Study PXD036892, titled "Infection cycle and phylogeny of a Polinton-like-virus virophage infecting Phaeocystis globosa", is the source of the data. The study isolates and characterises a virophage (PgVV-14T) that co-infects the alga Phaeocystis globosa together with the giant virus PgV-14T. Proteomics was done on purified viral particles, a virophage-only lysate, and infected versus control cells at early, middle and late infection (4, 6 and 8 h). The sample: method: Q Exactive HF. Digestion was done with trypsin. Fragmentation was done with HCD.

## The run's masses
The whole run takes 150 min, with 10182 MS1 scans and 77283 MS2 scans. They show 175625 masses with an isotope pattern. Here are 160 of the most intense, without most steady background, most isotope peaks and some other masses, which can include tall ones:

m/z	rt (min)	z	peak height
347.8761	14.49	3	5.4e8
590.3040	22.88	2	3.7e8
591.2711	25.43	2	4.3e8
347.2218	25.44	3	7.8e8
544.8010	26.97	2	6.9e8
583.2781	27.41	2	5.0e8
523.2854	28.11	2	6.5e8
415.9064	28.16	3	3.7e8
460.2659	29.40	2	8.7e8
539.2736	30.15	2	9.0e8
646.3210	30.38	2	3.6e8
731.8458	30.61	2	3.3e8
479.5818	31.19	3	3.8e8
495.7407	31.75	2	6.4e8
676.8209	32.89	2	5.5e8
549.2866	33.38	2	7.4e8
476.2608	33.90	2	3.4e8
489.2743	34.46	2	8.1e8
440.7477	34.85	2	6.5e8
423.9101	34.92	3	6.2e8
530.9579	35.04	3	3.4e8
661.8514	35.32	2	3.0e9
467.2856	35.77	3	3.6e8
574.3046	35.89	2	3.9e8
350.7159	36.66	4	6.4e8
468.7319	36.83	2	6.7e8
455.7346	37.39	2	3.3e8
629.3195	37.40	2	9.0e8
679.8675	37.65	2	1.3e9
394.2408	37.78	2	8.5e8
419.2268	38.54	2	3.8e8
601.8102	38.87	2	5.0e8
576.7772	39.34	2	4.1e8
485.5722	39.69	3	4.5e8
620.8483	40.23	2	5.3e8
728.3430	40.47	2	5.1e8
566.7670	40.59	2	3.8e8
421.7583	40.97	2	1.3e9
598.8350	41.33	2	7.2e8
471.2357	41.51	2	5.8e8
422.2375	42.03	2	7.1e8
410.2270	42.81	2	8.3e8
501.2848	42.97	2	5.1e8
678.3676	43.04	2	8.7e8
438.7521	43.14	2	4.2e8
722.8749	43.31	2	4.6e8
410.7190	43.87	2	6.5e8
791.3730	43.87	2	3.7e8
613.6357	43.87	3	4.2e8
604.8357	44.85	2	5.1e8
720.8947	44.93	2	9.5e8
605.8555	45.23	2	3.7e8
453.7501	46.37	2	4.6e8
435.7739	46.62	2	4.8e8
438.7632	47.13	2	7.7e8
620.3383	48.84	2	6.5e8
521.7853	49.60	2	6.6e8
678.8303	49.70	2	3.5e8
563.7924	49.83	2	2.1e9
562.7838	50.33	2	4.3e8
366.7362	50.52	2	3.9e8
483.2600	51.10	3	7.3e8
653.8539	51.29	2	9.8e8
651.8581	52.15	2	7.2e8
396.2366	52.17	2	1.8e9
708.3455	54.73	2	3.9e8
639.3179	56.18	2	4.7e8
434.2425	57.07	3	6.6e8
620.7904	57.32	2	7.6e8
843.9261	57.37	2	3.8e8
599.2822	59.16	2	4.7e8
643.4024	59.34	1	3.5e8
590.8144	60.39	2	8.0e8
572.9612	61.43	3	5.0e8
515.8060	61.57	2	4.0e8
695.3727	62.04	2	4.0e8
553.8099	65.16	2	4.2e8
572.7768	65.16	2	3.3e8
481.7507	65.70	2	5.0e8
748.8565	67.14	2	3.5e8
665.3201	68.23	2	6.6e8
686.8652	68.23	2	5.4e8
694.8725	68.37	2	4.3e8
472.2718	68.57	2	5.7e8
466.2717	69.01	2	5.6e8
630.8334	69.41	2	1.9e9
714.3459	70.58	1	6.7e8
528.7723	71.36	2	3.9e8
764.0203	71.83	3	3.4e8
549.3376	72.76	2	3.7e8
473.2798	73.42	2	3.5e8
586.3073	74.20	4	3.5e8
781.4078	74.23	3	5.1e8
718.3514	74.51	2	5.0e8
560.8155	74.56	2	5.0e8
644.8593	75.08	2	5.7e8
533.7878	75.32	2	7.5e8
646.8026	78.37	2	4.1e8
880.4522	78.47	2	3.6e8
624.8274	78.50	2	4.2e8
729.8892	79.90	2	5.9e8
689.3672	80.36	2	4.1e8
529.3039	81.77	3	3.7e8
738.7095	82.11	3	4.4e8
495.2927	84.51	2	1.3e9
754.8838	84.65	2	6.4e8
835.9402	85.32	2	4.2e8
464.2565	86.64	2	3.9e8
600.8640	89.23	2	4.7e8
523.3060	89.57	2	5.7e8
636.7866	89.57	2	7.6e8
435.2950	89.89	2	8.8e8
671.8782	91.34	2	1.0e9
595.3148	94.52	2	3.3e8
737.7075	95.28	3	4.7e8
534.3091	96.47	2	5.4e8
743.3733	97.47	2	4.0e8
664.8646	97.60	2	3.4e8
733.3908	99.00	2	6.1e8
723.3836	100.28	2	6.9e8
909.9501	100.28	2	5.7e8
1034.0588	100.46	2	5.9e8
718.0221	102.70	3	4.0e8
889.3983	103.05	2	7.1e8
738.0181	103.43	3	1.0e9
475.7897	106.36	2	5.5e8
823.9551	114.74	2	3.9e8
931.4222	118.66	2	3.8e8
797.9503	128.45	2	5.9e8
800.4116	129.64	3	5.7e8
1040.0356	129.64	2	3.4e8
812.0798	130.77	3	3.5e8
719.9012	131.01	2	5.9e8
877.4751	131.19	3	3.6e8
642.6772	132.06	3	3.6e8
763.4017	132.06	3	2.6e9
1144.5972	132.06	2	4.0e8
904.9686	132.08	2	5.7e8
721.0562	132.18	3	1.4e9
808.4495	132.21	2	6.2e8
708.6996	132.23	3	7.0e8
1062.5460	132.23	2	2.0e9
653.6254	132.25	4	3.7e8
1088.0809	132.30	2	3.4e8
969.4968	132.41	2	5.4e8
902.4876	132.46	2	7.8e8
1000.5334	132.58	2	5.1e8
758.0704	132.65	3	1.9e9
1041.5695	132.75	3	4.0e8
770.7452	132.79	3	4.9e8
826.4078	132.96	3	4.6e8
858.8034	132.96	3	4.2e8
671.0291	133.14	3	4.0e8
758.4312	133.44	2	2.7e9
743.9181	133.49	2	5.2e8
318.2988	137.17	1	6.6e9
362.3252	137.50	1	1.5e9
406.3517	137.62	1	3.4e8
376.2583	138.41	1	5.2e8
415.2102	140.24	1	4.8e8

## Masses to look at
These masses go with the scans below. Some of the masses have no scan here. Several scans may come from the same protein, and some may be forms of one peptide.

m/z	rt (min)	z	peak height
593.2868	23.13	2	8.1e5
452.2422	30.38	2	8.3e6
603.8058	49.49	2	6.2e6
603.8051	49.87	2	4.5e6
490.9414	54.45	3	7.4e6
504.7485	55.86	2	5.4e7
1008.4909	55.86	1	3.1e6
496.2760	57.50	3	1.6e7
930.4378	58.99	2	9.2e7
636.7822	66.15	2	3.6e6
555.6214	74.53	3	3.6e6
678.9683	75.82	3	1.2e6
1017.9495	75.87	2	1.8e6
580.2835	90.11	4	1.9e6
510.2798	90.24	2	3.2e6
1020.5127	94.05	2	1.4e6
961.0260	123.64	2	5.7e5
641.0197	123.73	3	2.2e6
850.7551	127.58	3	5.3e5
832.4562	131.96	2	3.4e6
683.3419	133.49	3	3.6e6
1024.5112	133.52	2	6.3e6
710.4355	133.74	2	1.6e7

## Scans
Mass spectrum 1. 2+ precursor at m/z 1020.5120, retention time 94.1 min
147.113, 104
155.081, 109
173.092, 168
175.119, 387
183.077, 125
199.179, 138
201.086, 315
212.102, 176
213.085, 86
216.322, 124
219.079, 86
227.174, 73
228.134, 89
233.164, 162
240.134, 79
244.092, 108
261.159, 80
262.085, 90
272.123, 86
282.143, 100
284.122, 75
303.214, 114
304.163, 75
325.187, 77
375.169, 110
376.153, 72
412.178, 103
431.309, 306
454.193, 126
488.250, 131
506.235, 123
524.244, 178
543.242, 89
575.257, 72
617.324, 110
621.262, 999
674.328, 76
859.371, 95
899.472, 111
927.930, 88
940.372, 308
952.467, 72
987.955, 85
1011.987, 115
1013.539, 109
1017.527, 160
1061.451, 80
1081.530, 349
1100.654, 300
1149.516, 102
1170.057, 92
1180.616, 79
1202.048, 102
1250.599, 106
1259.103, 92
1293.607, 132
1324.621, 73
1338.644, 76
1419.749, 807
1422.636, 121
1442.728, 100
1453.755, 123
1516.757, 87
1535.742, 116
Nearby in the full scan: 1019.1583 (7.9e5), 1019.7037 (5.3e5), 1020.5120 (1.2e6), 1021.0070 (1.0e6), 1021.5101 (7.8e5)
Peptide call: unassigned

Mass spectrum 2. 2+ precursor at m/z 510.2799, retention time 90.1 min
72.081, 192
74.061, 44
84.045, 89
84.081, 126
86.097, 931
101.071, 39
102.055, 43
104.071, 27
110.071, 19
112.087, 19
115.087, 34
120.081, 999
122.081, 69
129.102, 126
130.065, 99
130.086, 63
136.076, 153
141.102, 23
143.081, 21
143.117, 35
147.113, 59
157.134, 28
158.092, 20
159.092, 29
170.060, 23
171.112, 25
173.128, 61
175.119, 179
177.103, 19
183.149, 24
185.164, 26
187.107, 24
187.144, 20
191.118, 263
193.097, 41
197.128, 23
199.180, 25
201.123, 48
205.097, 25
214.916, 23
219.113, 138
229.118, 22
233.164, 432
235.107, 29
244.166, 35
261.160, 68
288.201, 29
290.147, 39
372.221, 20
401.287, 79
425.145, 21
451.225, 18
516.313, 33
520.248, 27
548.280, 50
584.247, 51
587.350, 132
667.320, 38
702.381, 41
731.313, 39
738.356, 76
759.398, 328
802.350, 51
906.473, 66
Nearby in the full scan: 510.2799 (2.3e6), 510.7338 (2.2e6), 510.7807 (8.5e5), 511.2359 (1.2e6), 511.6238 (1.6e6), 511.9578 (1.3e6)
Peptide call: LFGDADLLR (99%)
From: Phosphoribosyl-AMP cyclohydrolase domain-containing protein (PANT1444_LOCUS3466, A0A7S0E3V5, Phaeocystis antarctica)
Fragment assignments: y1 (175.119); y2 (288.201); y3 (401.287); y4 (516.313); y5 (587.350); y6 (702.381); y7 (759.398); y8 (906.473); b2 (261.160); y1-NH3 (158.092); a2 (233.164); int FG-CO (177.103); int DL-CO (201.123); int FG (205.097); int DL (229.118); L/I immonium (86.097); R-NH3 immonium (112.087); F immonium (120.081)

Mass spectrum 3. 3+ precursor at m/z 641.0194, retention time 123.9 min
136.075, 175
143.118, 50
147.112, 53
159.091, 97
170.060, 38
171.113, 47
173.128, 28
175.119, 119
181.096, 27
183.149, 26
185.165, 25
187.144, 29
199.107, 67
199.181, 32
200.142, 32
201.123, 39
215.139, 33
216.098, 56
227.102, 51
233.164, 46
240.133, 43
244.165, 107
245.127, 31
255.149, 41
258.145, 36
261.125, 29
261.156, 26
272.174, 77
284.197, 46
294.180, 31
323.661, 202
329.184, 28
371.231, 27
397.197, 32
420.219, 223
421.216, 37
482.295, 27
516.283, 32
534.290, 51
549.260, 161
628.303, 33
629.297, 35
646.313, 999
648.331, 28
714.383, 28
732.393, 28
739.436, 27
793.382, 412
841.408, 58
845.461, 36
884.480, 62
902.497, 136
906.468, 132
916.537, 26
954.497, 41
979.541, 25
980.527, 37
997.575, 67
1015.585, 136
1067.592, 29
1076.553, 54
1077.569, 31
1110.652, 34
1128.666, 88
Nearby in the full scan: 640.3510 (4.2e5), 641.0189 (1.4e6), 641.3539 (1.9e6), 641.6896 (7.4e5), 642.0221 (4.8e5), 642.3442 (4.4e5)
Peptide call: EKLYPTIGLLFPEGTSR (99%)
From: V-type proton ATPase subunit (PANT1444_LOCUS169, A0A7S0DV04, Phaeocystis antarctica)
Fragment assignments: y1 (175.119); y4 (420.219); y5 (549.260); y6 (646.313); y6++ (323.661); y7 (793.382); y7++ (397.197); y8 (906.468); b2 (258.145); b3 (371.231); b4 (534.290); b6 (732.393); b8 (902.497); b9 (1015.585); b10 (1128.666); y2-NH3 (245.127); y6-H2O (628.303); y6-NH3 (629.297); b2-H2O (240.133); b4-H2O (516.283); b6-H2O (714.383); b8-H2O (884.480); b9-H2O (997.575); b10-H2O (1110.652); int IG-CO (143.118); int IG (171.113); int PT-H2O (181.096); int TI-CO (187.144); int PT (199.107); int TI (215.139); int PE (227.102); int YP (261.125); int IGL (284.197); int PTIGL (482.295); Y immonium (136.075)

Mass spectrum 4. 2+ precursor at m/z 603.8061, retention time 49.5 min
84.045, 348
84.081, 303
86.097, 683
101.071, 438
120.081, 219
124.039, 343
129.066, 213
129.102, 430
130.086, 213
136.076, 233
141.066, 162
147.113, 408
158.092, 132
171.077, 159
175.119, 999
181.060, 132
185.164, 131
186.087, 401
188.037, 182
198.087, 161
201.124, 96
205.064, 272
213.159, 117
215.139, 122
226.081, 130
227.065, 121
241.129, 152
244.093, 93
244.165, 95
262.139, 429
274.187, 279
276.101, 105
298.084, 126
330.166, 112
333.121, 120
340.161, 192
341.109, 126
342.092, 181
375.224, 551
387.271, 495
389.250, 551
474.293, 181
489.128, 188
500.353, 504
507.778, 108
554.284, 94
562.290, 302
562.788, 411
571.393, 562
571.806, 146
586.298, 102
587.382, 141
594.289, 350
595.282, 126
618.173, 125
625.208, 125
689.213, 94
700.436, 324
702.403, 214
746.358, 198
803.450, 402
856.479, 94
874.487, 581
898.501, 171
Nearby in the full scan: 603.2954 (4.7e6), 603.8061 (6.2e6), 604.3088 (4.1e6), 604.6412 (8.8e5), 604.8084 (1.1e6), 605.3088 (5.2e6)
Peptide call: GAGM(ox)ATDLVLDK (99%)
From: histidine--tRNA ligase (PANT1444_LOCUS19044, A0A7S0I0Y9, Phaeocystis antarctica)
Fragment assignments: y1 (147.113); y2 (262.139); y3 (375.224); y4 (474.293); y6 (702.403); y7 (803.450); y8 (874.487); b2 (129.066); b3 (186.087); b4 (333.121); y1-H2O (129.102); y1-NH3 (130.086); y8-H2O (856.479); b5-CH4SO (340.161); a2 (101.071); a3 (158.092); prec-CH4SO++ (571.806); int AGM(ox) (276.101); int TDL (330.166); K-NH3 immonium (84.081); L/I immonium (86.097)

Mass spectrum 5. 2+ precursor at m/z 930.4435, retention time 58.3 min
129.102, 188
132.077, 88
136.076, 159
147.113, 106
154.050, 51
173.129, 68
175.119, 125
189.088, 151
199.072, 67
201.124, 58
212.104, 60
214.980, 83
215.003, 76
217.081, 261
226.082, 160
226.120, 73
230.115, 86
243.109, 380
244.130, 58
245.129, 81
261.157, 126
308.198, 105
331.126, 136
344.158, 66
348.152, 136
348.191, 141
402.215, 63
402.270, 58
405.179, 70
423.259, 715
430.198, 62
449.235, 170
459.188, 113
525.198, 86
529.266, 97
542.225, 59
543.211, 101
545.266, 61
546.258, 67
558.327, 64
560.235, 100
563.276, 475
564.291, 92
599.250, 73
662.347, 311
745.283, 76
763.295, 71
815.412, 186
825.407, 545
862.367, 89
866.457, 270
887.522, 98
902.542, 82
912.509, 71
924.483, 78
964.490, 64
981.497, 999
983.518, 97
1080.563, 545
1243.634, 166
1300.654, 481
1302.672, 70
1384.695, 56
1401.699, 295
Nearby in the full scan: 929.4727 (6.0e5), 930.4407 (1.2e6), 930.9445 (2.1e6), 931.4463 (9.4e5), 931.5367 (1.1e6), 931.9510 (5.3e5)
Peptide call: SENQTGYVGVYVNTSNK (99%)
From: AP2/ERF domain-containing protein (PANT1444_LOCUS14731, A0A7S0EZA6, Phaeocystis antarctica)
Fragment assignments: y1 (147.113); y2 (261.157); y3 (348.191); y4 (449.235); y5 (563.276); y6 (662.347); y7 (825.407); y8 (924.483); y9 (981.497); y10 (1080.563); y11 (1243.634); y12 (1300.654); y13 (1401.699); b2 (217.081); b3 (331.126); b4 (459.188); b5 (560.235); y1-H2O (129.102); y2-NH3 (244.130); y5-H2O (545.266); y5-NH3 (546.258); y9-NH3 (964.490); y13-NH3 (1384.695); b2-H2O (199.072); b5-H2O (542.225); b5-NH3 (543.211); b6-H2O (599.250); b7-NH3 (763.295); b8-NH3 (862.367); a2 (189.088); int QT-H2O (212.104); int QT (230.115); int NQ (243.109); int NQT (344.158); Y immonium (136.076)

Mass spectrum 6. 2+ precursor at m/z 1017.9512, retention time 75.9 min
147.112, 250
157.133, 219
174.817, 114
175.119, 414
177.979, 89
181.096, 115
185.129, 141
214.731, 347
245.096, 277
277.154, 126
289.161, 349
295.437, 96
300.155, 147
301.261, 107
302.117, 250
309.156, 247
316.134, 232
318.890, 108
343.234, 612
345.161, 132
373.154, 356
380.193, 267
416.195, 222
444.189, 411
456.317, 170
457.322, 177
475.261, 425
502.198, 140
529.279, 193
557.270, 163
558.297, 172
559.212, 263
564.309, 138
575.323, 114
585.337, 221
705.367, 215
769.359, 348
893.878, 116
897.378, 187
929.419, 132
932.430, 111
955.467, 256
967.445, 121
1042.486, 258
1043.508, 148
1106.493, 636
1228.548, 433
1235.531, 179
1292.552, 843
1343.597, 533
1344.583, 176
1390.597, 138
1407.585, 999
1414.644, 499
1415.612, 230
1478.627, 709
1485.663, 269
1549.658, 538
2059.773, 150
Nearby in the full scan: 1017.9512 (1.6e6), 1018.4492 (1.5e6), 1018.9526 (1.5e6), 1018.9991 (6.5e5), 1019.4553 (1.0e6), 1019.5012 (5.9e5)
Peptide call: AIGPM(ox)AADGESSYFM(ox)SVNR (99%)
From: Formyl-CoA transferase (PANT1444_LOCUS21059, A0A7S0I5D8, Phaeocystis antarctica)
Fragment assignments: y1 (175.119); y2 (289.161); y4 (475.261); y6 (769.359); y7 (932.430); y9 (1106.493); y10 (1235.531); y11 (1292.552); y12 (1407.585); y13 (1478.627); y14 (1549.658); y16++ (897.378); b2 (185.129); b6 (557.270); y5-CH4SO (558.297); y6-CH4SO (705.367); y8-CH4SO (955.467); y14-CH4SO (1485.663); a2 (157.133); a6 (529.279); int GPM(ox) (302.117); int PM(ox)A (316.134); int GPM(ox)A (373.154); int PM(ox)AAD (502.198)

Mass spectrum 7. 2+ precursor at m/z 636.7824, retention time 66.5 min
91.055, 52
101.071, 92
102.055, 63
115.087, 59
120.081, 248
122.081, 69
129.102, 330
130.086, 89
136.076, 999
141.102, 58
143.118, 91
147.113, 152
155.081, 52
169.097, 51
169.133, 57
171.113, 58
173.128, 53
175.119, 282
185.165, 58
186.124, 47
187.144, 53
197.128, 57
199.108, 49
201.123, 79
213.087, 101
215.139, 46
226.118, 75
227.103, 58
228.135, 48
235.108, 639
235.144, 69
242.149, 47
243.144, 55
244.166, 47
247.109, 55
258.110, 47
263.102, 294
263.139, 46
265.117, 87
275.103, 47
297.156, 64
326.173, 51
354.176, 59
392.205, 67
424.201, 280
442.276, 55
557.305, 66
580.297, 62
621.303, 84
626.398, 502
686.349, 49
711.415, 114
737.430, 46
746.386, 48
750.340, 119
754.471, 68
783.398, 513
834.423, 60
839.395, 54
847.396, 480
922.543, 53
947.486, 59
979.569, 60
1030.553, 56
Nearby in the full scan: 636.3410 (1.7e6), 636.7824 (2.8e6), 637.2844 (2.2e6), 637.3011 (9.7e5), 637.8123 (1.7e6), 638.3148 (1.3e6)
Peptide call: DFYPEDM(ox)ALR (98%)
From: histidine--tRNA ligase (PANT1444_LOCUS19044, A0A7S0I0Y9, Phaeocystis antarctica)
Fragment assignments: y1 (175.119); y5 (621.303); y6 (750.340); y7 (847.396); y7++ (424.201); b2 (263.102); y4-CH4SO (442.276); y5-CH4SO (557.305); y6-CH4SO (686.349); y7-CH4SO (783.398); y7-CH4SO++ (392.205); a2 (235.108); int PE-CO (199.108); int PE (227.103); E immonium (102.055); F immonium (120.081); Y immonium (136.076)

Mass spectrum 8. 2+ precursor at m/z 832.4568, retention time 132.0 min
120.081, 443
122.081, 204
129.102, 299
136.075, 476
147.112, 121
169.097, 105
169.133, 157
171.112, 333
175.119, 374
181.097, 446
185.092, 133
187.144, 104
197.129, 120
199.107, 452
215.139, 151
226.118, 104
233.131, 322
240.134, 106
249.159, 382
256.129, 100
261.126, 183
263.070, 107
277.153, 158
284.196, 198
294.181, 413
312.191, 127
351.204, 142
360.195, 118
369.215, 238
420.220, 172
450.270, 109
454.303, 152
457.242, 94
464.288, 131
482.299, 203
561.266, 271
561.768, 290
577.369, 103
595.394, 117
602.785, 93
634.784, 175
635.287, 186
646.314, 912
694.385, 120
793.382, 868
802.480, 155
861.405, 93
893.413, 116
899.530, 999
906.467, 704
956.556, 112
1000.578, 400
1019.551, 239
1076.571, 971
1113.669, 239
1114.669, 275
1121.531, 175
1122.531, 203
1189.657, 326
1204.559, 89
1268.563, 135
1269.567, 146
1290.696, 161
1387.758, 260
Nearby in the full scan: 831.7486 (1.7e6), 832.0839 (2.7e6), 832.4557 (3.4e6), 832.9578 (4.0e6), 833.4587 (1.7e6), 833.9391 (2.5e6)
Relative to scan 3, this peptide measures about 257.14 Da lighter. The peaks in common include that scan's y1, y4, y6, y7 and y8. Moved by the same mass: that scan's b4 to 277.153 (b2 here).
Peptide call: LYPTIGLLFPEGTSR (99%)
From: V-type proton ATPase subunit (PANT1444_LOCUS169, A0A7S0DV04, Phaeocystis antarctica)
Fragment assignments: y1 (175.119); y4 (420.220); y6 (646.314); y7 (793.382); y8 (906.467); y9 (1019.551); y10 (1076.571); y11 (1189.657); y12 (1290.696); y13 (1387.758); y13++ (694.385); b2 (277.153); b4-H2O (457.242); b9-H2O (1000.578); a2 (249.159); int IG (171.112); int PT-H2O (181.097); int TI-CO (187.144); int TI-H2O (197.129); int PT (199.107); int TI (215.139); int IGL (284.196); int PTI-H2O (294.181); int PTI (312.191); int PTIG (369.215); int PTIGL (482.299); F immonium (120.081); Y immonium (136.075)

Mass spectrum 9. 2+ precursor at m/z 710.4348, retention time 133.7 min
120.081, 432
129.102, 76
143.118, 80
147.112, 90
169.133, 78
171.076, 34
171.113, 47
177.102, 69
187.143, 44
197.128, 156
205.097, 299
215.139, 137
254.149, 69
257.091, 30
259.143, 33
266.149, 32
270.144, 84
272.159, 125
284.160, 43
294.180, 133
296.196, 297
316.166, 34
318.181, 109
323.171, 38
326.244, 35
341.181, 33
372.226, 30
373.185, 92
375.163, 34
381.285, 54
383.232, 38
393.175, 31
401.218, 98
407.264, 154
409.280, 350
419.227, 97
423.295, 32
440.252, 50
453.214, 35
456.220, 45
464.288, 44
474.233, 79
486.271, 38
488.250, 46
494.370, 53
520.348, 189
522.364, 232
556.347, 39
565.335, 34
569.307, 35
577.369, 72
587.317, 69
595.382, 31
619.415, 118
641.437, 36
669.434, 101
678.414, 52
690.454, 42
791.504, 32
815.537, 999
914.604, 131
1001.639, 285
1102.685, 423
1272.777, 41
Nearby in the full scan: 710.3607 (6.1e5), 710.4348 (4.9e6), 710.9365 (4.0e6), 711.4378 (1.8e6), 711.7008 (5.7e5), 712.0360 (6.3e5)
Peptide call: FGITSVPVVLLFK (99%)
From: Thioredoxin domain-containing protein (PANT1444_LOCUS1092, A0A7S0DYY7, Phaeocystis antarctica)
Fragment assignments: y1 (147.112); y2 (294.180); y3 (407.264); y4 (520.348); y5 (619.415); y7 (815.537); y8 (914.604); y9 (1001.639); y10 (1102.685); b2 (205.097); b3 (318.181); b4 (419.227); y1-H2O (129.102); b4-H2O (401.218); b5-H2O (488.250); b6-H2O (587.317); a2 (177.102); int GI-CO (143.118); int VP-CO (169.133); int GI (171.113); int IT-CO (187.143); int VP (197.128); int IT (215.139); int GIT-H2O (254.149); int SVP-H2O (266.149); int GIT (272.159); int SVP (284.160); int VPV (296.196); int VLL (326.244); int PVVL (409.280); int PVVLL (522.364); int PVVLLF (669.434); F immonium (120.081)

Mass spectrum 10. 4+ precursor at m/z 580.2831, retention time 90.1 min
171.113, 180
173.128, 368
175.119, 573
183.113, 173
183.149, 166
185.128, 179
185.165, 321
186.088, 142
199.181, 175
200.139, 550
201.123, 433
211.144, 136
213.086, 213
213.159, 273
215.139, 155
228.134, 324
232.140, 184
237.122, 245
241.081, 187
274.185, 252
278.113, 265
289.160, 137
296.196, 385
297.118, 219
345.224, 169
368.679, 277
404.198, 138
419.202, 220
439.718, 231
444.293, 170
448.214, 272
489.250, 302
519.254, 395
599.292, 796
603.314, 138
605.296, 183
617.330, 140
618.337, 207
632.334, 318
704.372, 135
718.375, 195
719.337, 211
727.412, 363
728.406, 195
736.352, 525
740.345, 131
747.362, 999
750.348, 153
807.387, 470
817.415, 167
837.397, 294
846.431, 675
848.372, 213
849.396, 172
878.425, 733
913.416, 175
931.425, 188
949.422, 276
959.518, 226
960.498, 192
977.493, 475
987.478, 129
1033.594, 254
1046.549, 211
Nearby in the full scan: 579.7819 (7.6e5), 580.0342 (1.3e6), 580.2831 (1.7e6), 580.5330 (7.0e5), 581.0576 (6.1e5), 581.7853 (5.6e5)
Peptide call: unassigned

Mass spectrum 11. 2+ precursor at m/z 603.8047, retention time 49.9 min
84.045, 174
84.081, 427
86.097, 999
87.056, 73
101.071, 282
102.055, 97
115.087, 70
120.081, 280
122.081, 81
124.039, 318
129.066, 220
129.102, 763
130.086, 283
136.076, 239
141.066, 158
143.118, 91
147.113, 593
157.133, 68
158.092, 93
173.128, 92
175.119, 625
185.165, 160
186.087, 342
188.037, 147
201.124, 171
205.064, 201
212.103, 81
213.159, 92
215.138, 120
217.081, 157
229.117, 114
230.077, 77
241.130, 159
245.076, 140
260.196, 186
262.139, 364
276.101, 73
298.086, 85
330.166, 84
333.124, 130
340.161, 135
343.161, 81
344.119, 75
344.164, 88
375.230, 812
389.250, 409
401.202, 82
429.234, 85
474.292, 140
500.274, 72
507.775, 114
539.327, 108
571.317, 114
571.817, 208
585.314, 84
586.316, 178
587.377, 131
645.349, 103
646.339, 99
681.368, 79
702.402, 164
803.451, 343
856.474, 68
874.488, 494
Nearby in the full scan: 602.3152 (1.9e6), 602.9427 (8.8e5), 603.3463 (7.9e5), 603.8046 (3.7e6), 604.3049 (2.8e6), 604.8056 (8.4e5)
The same precursor as scan 4 and at about the same time. The peaks in common include that scan's b3, b4, y1, y2, y4, y6, y7 and y8.
Peptide call: GAGM(ox)ATDLVLDK (99%)
From: histidine--tRNA ligase (PANT1444_LOCUS19044, A0A7S0I0Y9, Phaeocystis antarctica)
Fragment assignments: y1 (147.113); y2 (262.139); y4 (474.292); y5 (587.377); y6 (702.402); y7 (803.451); y8 (874.488); b2 (129.066); b3 (186.087); b4 (333.124); y1-H2O (129.102); y1-NH3 (130.086); y8-H2O (856.474); y8-NH3++ (429.234); b5-CH4SO (340.161); a2 (101.071); a3 (158.092); int LV-CO (185.165); int DL-CO (201.124); int GM(ox) (205.064); int LV (213.159); int TD (217.081); int DL (229.117); int AGM(ox) (276.101); int TDL (330.166); int ATDL (401.202); K-NH3 immonium (84.081); L/I immonium (86.097)

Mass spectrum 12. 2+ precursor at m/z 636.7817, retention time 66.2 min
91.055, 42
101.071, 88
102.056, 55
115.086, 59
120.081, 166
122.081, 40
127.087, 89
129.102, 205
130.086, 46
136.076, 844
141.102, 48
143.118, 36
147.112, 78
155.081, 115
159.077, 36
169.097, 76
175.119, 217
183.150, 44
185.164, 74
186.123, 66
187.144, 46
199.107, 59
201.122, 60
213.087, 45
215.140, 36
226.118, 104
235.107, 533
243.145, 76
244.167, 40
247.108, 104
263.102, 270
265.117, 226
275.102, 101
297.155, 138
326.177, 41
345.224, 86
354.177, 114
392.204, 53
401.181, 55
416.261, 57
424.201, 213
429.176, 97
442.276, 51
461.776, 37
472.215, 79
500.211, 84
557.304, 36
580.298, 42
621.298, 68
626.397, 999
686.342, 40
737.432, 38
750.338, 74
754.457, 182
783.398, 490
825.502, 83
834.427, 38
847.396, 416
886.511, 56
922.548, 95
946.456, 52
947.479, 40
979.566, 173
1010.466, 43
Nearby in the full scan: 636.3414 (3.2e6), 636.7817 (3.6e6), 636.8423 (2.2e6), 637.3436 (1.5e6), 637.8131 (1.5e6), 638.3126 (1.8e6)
The same precursor as scan 7 and at about the same time. Shared peaks include that scan's b2, y1, y5, y6, y7 and y7++.
Peptide call: DFYPEDM(ox)ALR (99%)
From: histidine--tRNA ligase (PANT1444_LOCUS19044, A0A7S0I0Y9, Phaeocystis antarctica)
Fragment assignments: y1 (175.119); y5 (621.298); y6 (750.338); y7 (847.396); y7++ (424.201); y8 (1010.466); b2 (263.102); y4-CH4SO (442.276); y5-CH4SO (557.304); y6-CH4SO (686.342); y7-CH4SO (783.398); y7-CH4SO++ (392.204); y8-CH4SO (946.456); a2 (235.107); E immonium (102.056); F immonium (120.081); Y immonium (136.076)

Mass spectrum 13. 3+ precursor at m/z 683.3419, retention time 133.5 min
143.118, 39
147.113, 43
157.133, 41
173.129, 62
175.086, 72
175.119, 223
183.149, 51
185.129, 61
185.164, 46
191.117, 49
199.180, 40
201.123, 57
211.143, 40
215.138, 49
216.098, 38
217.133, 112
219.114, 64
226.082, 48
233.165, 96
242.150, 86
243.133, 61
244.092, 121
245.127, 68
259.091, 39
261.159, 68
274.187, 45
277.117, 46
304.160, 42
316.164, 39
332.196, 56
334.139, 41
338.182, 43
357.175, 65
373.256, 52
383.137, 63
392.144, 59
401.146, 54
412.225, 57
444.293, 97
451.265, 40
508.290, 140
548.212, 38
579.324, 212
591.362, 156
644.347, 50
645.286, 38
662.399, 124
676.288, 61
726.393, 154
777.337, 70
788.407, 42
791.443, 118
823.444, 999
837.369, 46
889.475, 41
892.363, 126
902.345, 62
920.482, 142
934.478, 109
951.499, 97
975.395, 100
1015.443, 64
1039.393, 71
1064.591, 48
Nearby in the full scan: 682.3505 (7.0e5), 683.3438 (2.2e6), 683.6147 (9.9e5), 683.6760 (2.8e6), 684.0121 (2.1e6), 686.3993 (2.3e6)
Peptide call: SSSLFEDAFLQPFAGIYR (99%)
From: Pyruvate phosphate dikinase AMP/ATP-binding domain-containing protein (PANT1444_LOCUS2469, A0A7S0E0W9, Phaeocystis antarctica)
Fragment assignments: y1 (175.119); y2 (338.182); y3 (451.265); y4 (508.290); y5 (579.324); y6 (726.393); y7 (823.444); y7++ (412.225); y8 (951.499); y9 (1064.591); b8 (837.369); y8-NH3 (934.478); b3-H2O (244.092); b4-H2O (357.175); int SL-CO (173.129); int AF-CO (191.117); int SL (201.123); int PF-CO (217.133); int AF (219.114); int LF-CO (233.165); int LQ (242.150); int PF (245.127); int LF (261.159); int FE (277.117); int PFA (316.164); int AFL (332.196); int DAF (334.139); int FED (392.144)

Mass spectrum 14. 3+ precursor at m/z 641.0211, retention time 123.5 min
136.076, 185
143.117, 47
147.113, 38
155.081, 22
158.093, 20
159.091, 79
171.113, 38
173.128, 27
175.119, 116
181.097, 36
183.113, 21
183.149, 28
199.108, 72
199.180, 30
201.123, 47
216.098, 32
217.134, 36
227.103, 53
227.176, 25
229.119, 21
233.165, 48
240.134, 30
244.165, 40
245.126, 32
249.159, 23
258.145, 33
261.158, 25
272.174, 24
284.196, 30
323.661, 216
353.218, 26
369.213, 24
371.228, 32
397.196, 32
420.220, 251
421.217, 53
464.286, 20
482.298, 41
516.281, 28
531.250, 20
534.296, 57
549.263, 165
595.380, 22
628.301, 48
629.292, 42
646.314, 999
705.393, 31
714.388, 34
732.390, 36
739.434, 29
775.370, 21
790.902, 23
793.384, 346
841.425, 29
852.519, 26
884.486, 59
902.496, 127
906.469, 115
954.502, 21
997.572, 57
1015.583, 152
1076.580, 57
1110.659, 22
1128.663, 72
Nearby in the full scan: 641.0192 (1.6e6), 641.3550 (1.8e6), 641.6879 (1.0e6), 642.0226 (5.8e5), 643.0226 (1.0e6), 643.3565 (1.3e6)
Same precursor as scan 3 and at about the same time. The peaks in common include that scan's y1, y4, y5, y6, y6++, y7, y7++ and y8.
Peptide call: EKLYPTIGLLFPEGTSR (99%)
From: V-type proton ATPase subunit (PANT1444_LOCUS169, A0A7S0DV04, Phaeocystis antarctica)
Fragment assignments: y1 (175.119); y4 (420.220); y5 (549.263); y6 (646.314); y6++ (323.661); y7 (793.384); y7++ (397.196); y8 (906.469); y10 (1076.580); b2 (258.145); b3 (371.228); b4 (534.296); b6 (732.390); b8 (902.496); b9 (1015.583); b10 (1128.663); y1-NH3 (158.093); y2-NH3 (245.126); y5-H2O (531.250); y6-H2O (628.301); y6-NH3 (629.292); y7-H2O (775.370); b2-H2O (240.134); b3-H2O (353.218); b4-H2O (516.281); b6-H2O (714.388); b8-H2O (884.486); b9-H2O (997.572); b10-H2O (1110.659); int IG-CO (143.117); int IG (171.113); int PT-H2O (181.097); int PT (199.108); int LL-CO (199.180); int PE (227.103); int LL (227.176); int LF-CO (233.165); int LF (261.158); int IGL (284.196); int PTIG (369.213); int PTIGL (482.298); int PTIGLL (595.380); Y immonium (136.076)

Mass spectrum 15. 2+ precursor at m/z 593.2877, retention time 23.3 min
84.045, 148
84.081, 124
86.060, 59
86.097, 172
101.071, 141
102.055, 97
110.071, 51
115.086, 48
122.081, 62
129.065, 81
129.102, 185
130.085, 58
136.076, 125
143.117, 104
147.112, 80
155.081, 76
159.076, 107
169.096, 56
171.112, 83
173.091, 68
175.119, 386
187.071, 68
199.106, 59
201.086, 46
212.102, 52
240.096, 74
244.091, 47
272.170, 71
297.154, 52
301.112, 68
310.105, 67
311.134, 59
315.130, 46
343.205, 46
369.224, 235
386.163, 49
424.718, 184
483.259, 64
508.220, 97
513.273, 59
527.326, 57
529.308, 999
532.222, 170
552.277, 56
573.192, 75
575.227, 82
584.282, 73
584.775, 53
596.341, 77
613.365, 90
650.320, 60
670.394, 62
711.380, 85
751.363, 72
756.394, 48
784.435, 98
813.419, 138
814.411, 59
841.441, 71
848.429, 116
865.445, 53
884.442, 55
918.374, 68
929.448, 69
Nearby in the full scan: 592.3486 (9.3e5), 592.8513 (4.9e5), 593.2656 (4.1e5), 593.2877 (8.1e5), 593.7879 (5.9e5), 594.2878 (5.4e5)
Peptide call: QQAM(ox)DLNPPR (98%)
From: histidine--tRNA ligase (PANT1444_LOCUS19044, A0A7S0I0Y9, Phaeocystis antarctica)
Fragment assignments: y1 (175.119); y2 (272.170); y3 (369.224); y4 (483.259); y5 (596.341); y6 (711.380); y8 (929.448); y8-CH4SO (865.445); b2-NH3 (240.096); b3-NH3 (311.134); b5-NH3 (573.192); a1 (101.071); prec-H2O++ (584.282); prec-NH3++ (584.775); Q-NH3 immonium (84.045); L/I immonium (86.097)

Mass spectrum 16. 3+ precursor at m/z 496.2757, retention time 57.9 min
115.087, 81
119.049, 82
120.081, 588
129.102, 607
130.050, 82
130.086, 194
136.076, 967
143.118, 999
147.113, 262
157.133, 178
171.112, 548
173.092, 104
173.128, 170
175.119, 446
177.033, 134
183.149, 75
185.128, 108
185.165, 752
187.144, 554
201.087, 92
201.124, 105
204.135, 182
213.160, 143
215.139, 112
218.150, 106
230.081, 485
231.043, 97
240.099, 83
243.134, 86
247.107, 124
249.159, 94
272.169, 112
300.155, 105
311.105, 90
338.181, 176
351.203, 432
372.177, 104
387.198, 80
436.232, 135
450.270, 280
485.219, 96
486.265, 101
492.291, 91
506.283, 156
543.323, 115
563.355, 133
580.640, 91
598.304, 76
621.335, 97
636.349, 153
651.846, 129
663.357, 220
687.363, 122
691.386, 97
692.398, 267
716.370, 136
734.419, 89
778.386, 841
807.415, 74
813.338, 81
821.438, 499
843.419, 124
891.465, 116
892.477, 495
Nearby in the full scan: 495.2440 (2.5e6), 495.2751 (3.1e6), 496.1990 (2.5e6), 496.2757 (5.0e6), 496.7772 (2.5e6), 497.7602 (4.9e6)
Peptide call: LALRPEM(diox)TPSLAR (40%)
From: histidine--tRNA ligase (PANT1444_LOCUS19044, A0A7S0I0Y9, Phaeocystis antarctica), if the peptide is right
Fragment assignments: y1 (175.119); y5 (543.323); y5++ (272.169); y7 (807.415); y11++ (651.846); y12++ (687.363); b2 (185.128); b11++ (621.335); a2 (157.133)

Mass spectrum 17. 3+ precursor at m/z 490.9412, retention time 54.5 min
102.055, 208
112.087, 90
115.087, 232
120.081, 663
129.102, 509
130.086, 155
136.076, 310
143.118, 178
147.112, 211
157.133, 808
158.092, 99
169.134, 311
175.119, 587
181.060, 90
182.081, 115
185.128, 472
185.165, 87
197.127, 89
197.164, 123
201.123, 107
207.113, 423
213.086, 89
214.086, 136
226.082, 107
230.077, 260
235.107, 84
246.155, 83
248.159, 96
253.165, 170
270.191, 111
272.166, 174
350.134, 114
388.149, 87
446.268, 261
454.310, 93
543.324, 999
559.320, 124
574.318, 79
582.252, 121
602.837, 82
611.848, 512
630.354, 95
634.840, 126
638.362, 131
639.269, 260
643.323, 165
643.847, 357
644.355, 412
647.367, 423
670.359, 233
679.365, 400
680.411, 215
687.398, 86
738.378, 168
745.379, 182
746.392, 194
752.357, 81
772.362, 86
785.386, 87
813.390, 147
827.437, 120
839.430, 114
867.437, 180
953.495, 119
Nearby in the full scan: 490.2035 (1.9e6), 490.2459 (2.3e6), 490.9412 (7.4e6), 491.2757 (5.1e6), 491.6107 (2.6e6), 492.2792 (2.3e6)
Peptide call: LALRPEM(ox)TPSLAR (99%)
From: histidine--tRNA ligase (PANT1444_LOCUS19044, A0A7S0I0Y9, Phaeocystis antarctica)
Fragment assignments: y1 (175.119); y2 (246.155); y4 (446.268); y5 (543.324); y5++ (272.166); y11++ (643.847); y12++ (679.365); b2 (185.128); b4 (454.310); b6 (680.411); b7 (827.437); y1-NH3 (158.092); y11-CH4SO++ (611.848); y11-H2O++ (634.840); y12-CH4SO++ (647.367); y12-H2O++ (670.359); a2 (157.133); E immonium (102.055); R-NH3 immonium (112.087); y11++ isotope (644.355)

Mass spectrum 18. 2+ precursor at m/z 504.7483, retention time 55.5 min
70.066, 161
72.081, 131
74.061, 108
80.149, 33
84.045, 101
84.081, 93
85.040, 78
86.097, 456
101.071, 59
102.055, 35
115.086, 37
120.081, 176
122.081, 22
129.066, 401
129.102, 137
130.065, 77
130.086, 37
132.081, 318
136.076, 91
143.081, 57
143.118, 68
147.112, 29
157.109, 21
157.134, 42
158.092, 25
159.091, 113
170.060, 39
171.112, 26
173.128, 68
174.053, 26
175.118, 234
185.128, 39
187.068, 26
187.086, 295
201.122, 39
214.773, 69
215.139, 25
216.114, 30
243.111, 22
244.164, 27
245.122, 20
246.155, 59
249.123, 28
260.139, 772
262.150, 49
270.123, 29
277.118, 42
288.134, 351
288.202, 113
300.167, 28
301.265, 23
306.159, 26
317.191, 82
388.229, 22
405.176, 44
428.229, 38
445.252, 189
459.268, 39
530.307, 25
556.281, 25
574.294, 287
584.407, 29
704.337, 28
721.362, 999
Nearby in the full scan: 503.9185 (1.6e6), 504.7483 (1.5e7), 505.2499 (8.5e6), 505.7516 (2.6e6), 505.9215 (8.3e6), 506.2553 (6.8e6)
Peptide call: TWFEQAAR (99%)
From: 60S ribosomal protein L13 (PANT1444_LOCUS20532, A0A7S0I4P0, Phaeocystis antarctica)
Fragment assignments: y1 (175.118); y2 (246.155); y3 (317.191); y4 (445.252); y5 (574.294); y6 (721.362); b2 (288.134); y1-H2O (157.109); y1-NH3 (158.092); y3-NH3 (300.167); y5-H2O (556.281); y6-NH3 (704.337); b2-H2O (270.123); a1 (74.061); a2 (260.139); int AA-CO (115.086); int AA (143.081); int FE-CO (249.123); int FE (277.118); int FEQ (405.176); E-H2O immonium (84.045); Q immonium (101.071); E immonium (102.055); F immonium (120.081); W immonium (159.091)

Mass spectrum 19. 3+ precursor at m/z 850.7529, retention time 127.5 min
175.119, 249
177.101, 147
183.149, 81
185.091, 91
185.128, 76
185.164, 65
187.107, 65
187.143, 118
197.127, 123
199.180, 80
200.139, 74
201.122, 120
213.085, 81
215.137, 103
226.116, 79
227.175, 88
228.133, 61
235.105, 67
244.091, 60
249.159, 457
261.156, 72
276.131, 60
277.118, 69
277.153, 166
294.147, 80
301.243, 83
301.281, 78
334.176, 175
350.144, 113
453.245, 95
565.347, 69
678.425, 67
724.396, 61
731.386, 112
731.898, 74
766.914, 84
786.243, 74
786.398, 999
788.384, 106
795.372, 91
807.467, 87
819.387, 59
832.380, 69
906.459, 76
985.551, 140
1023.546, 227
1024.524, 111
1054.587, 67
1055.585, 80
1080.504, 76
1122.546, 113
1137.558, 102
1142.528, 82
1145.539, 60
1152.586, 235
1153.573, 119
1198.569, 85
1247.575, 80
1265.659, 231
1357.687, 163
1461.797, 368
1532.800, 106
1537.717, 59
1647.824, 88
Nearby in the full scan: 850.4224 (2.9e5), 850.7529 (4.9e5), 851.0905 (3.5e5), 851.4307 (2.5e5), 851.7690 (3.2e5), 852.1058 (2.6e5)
Peptide call: LYGFEEYDAPVLESEELYVRK at M+1 (99%)
From: histidine--tRNA ligase (PANT1444_LOCUS19044, A0A7S0I0Y9, Phaeocystis antarctica)
Fragment assignments: y4 (565.347); y5 (678.425); y6 (807.467); y8 (1023.546); y9 (1152.586); y10 (1265.659); y12 (1461.797); y13++ (766.914); b2 (277.153); b3 (334.176); a2 (249.159)

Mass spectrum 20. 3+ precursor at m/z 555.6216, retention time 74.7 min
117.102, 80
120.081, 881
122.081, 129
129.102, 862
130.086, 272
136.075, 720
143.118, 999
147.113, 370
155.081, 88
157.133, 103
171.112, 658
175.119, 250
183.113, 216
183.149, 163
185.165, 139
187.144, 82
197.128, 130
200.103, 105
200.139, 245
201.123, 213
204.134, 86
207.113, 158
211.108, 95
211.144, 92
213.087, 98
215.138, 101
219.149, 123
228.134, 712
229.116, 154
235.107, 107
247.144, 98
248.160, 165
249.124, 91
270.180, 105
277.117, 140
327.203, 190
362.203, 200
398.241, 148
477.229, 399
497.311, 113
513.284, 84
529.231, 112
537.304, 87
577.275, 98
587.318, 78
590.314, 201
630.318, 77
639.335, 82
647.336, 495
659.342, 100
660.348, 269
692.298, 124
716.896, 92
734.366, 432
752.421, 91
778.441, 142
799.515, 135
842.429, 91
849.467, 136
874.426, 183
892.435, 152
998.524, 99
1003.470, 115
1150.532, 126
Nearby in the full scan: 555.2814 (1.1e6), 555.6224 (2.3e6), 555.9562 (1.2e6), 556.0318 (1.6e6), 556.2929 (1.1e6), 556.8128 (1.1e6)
Peptide call: AVVQVFEGTSGIDNTK (99%)
From: ATPase F1/V1/A1 complex alpha/beta subunit N-terminal domain-containing protein (PANT1444_LOCUS3518, A0A7S0HCX8, Phaeocystis antarctica)
Fragment assignments: y1 (147.113); y2 (248.160); y3 (362.203); y4 (477.229); y5 (590.314); y6 (647.336); y7 (734.366); y9 (892.435); b2 (171.112); b3 (270.180); b4 (398.241); b5 (497.311); y1-H2O (129.102); y1-NH3 (130.086); y9-H2O (874.426); y10-H2O (1003.470); y11-H2O (1150.532); a2 (143.118); int VQ-CO (200.139); int ID-CO (201.123); int VF-CO (219.149); int VQ (228.134); int ID (229.116); int VF (247.144); int FE-CO (249.124); int FE (277.117); int VVQ (327.203); F immonium (120.081)

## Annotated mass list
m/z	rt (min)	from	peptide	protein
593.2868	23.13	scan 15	QQAM(ox)DLNPPR	histidine--tRNA ligase (A0A7S0I0Y9)
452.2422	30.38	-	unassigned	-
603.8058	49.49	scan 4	GAGM(ox)ATDLVLDK	histidine--tRNA ligase (A0A7S0I0Y9)
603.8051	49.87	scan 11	GAGM(ox)ATDLVLDK	histidine--tRNA ligase (A0A7S0I0Y9)
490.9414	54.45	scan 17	LALRPEM(ox)TPSLAR	histidine--tRNA ligase (A0A7S0I0Y9)
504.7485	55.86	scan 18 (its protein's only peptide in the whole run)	TWFEQAAR	60S ribosomal protein L13 (A0A7S0I4P0) (rests on one peptide)
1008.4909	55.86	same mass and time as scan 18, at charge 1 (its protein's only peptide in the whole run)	TWFEQAAR	60S ribosomal protein L13 (A0A7S0I4P0) (rests on one peptide)
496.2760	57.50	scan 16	LALRPEM(diox)TPSLAR (only a guess)	histidine--tRNA ligase (A0A7S0I0Y9), if the peptide is right
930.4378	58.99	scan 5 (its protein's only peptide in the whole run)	SENQTGYVGVYVNTSNK	AP2/ERF domain-containing protein (A0A7S0EZA6) (rests on one peptide)
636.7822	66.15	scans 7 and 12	DFYPEDM(ox)ALR	histidine--tRNA ligase (A0A7S0I0Y9)
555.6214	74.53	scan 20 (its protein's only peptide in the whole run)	AVVQVFEGTSGIDNTK	ATPase F1/V1/A1 complex alpha/beta subunit N-terminal domain-containing protein (A0A7S0HCX8) (rests on one peptide)
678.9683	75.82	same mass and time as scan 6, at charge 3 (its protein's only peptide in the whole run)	AIGPM(ox)AADGESSYFM(ox)SVNR	Formyl-CoA transferase (A0A7S0I5D8) (rests on one peptide)
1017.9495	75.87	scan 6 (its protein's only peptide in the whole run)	AIGPM(ox)AADGESSYFM(ox)SVNR	Formyl-CoA transferase (A0A7S0I5D8) (rests on one peptide)
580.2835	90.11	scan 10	unassigned	-
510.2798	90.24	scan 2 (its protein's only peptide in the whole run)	LFGDADLLR	Phosphoribosyl-AMP cyclohydrolase domain-containing protein (A0A7S0E3V5) (rests on one peptide)
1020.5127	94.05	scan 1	unassigned	-
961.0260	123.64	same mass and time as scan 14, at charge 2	EKLYPTIGLLFPEGTSR	V-type proton ATPase subunit (A0A7S0DV04)
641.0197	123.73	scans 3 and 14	EKLYPTIGLLFPEGTSR	V-type proton ATPase subunit (A0A7S0DV04)
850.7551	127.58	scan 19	LYGFEEYDAPVLESEELYVRK at M+1	histidine--tRNA ligase (A0A7S0I0Y9)
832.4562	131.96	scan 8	LYPTIGLLFPEGTSR	V-type proton ATPase subunit (A0A7S0DV04)
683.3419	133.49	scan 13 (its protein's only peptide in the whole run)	SSSLFEDAFLQPFAGIYR	Pyruvate phosphate dikinase AMP/ATP-binding domain-containing protein (A0A7S0E0W9) (rests on one peptide)
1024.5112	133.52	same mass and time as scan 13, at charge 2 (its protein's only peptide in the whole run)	SSSLFEDAFLQPFAGIYR	Pyruvate phosphate dikinase AMP/ATP-binding domain-containing protein (A0A7S0E0W9) (rests on one peptide)
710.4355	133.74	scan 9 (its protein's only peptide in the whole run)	FGITSVPVVLLFK	Thioredoxin domain-containing protein (A0A7S0DYY7) (rests on one peptide)

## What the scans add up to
- Scans 3, 8 and 14: 2 peptides of V-type proton ATPase subunit (PANT1444_LOCUS169, A0A7S0DV04, Phaeocystis antarctica). These scans cover residues 243-259 of its 355 residues.
- Scans 4, 7, 11, 12, 15, 17 and 19: 5 peptides of histidine--tRNA ligase (PANT1444_LOCUS19044, A0A7S0I0Y9, Phaeocystis antarctica). These scans cover residues 60-69, 73-82, 95-115, 135-147 and 423-434 of its 499 residues. Scan 16 may belong here too.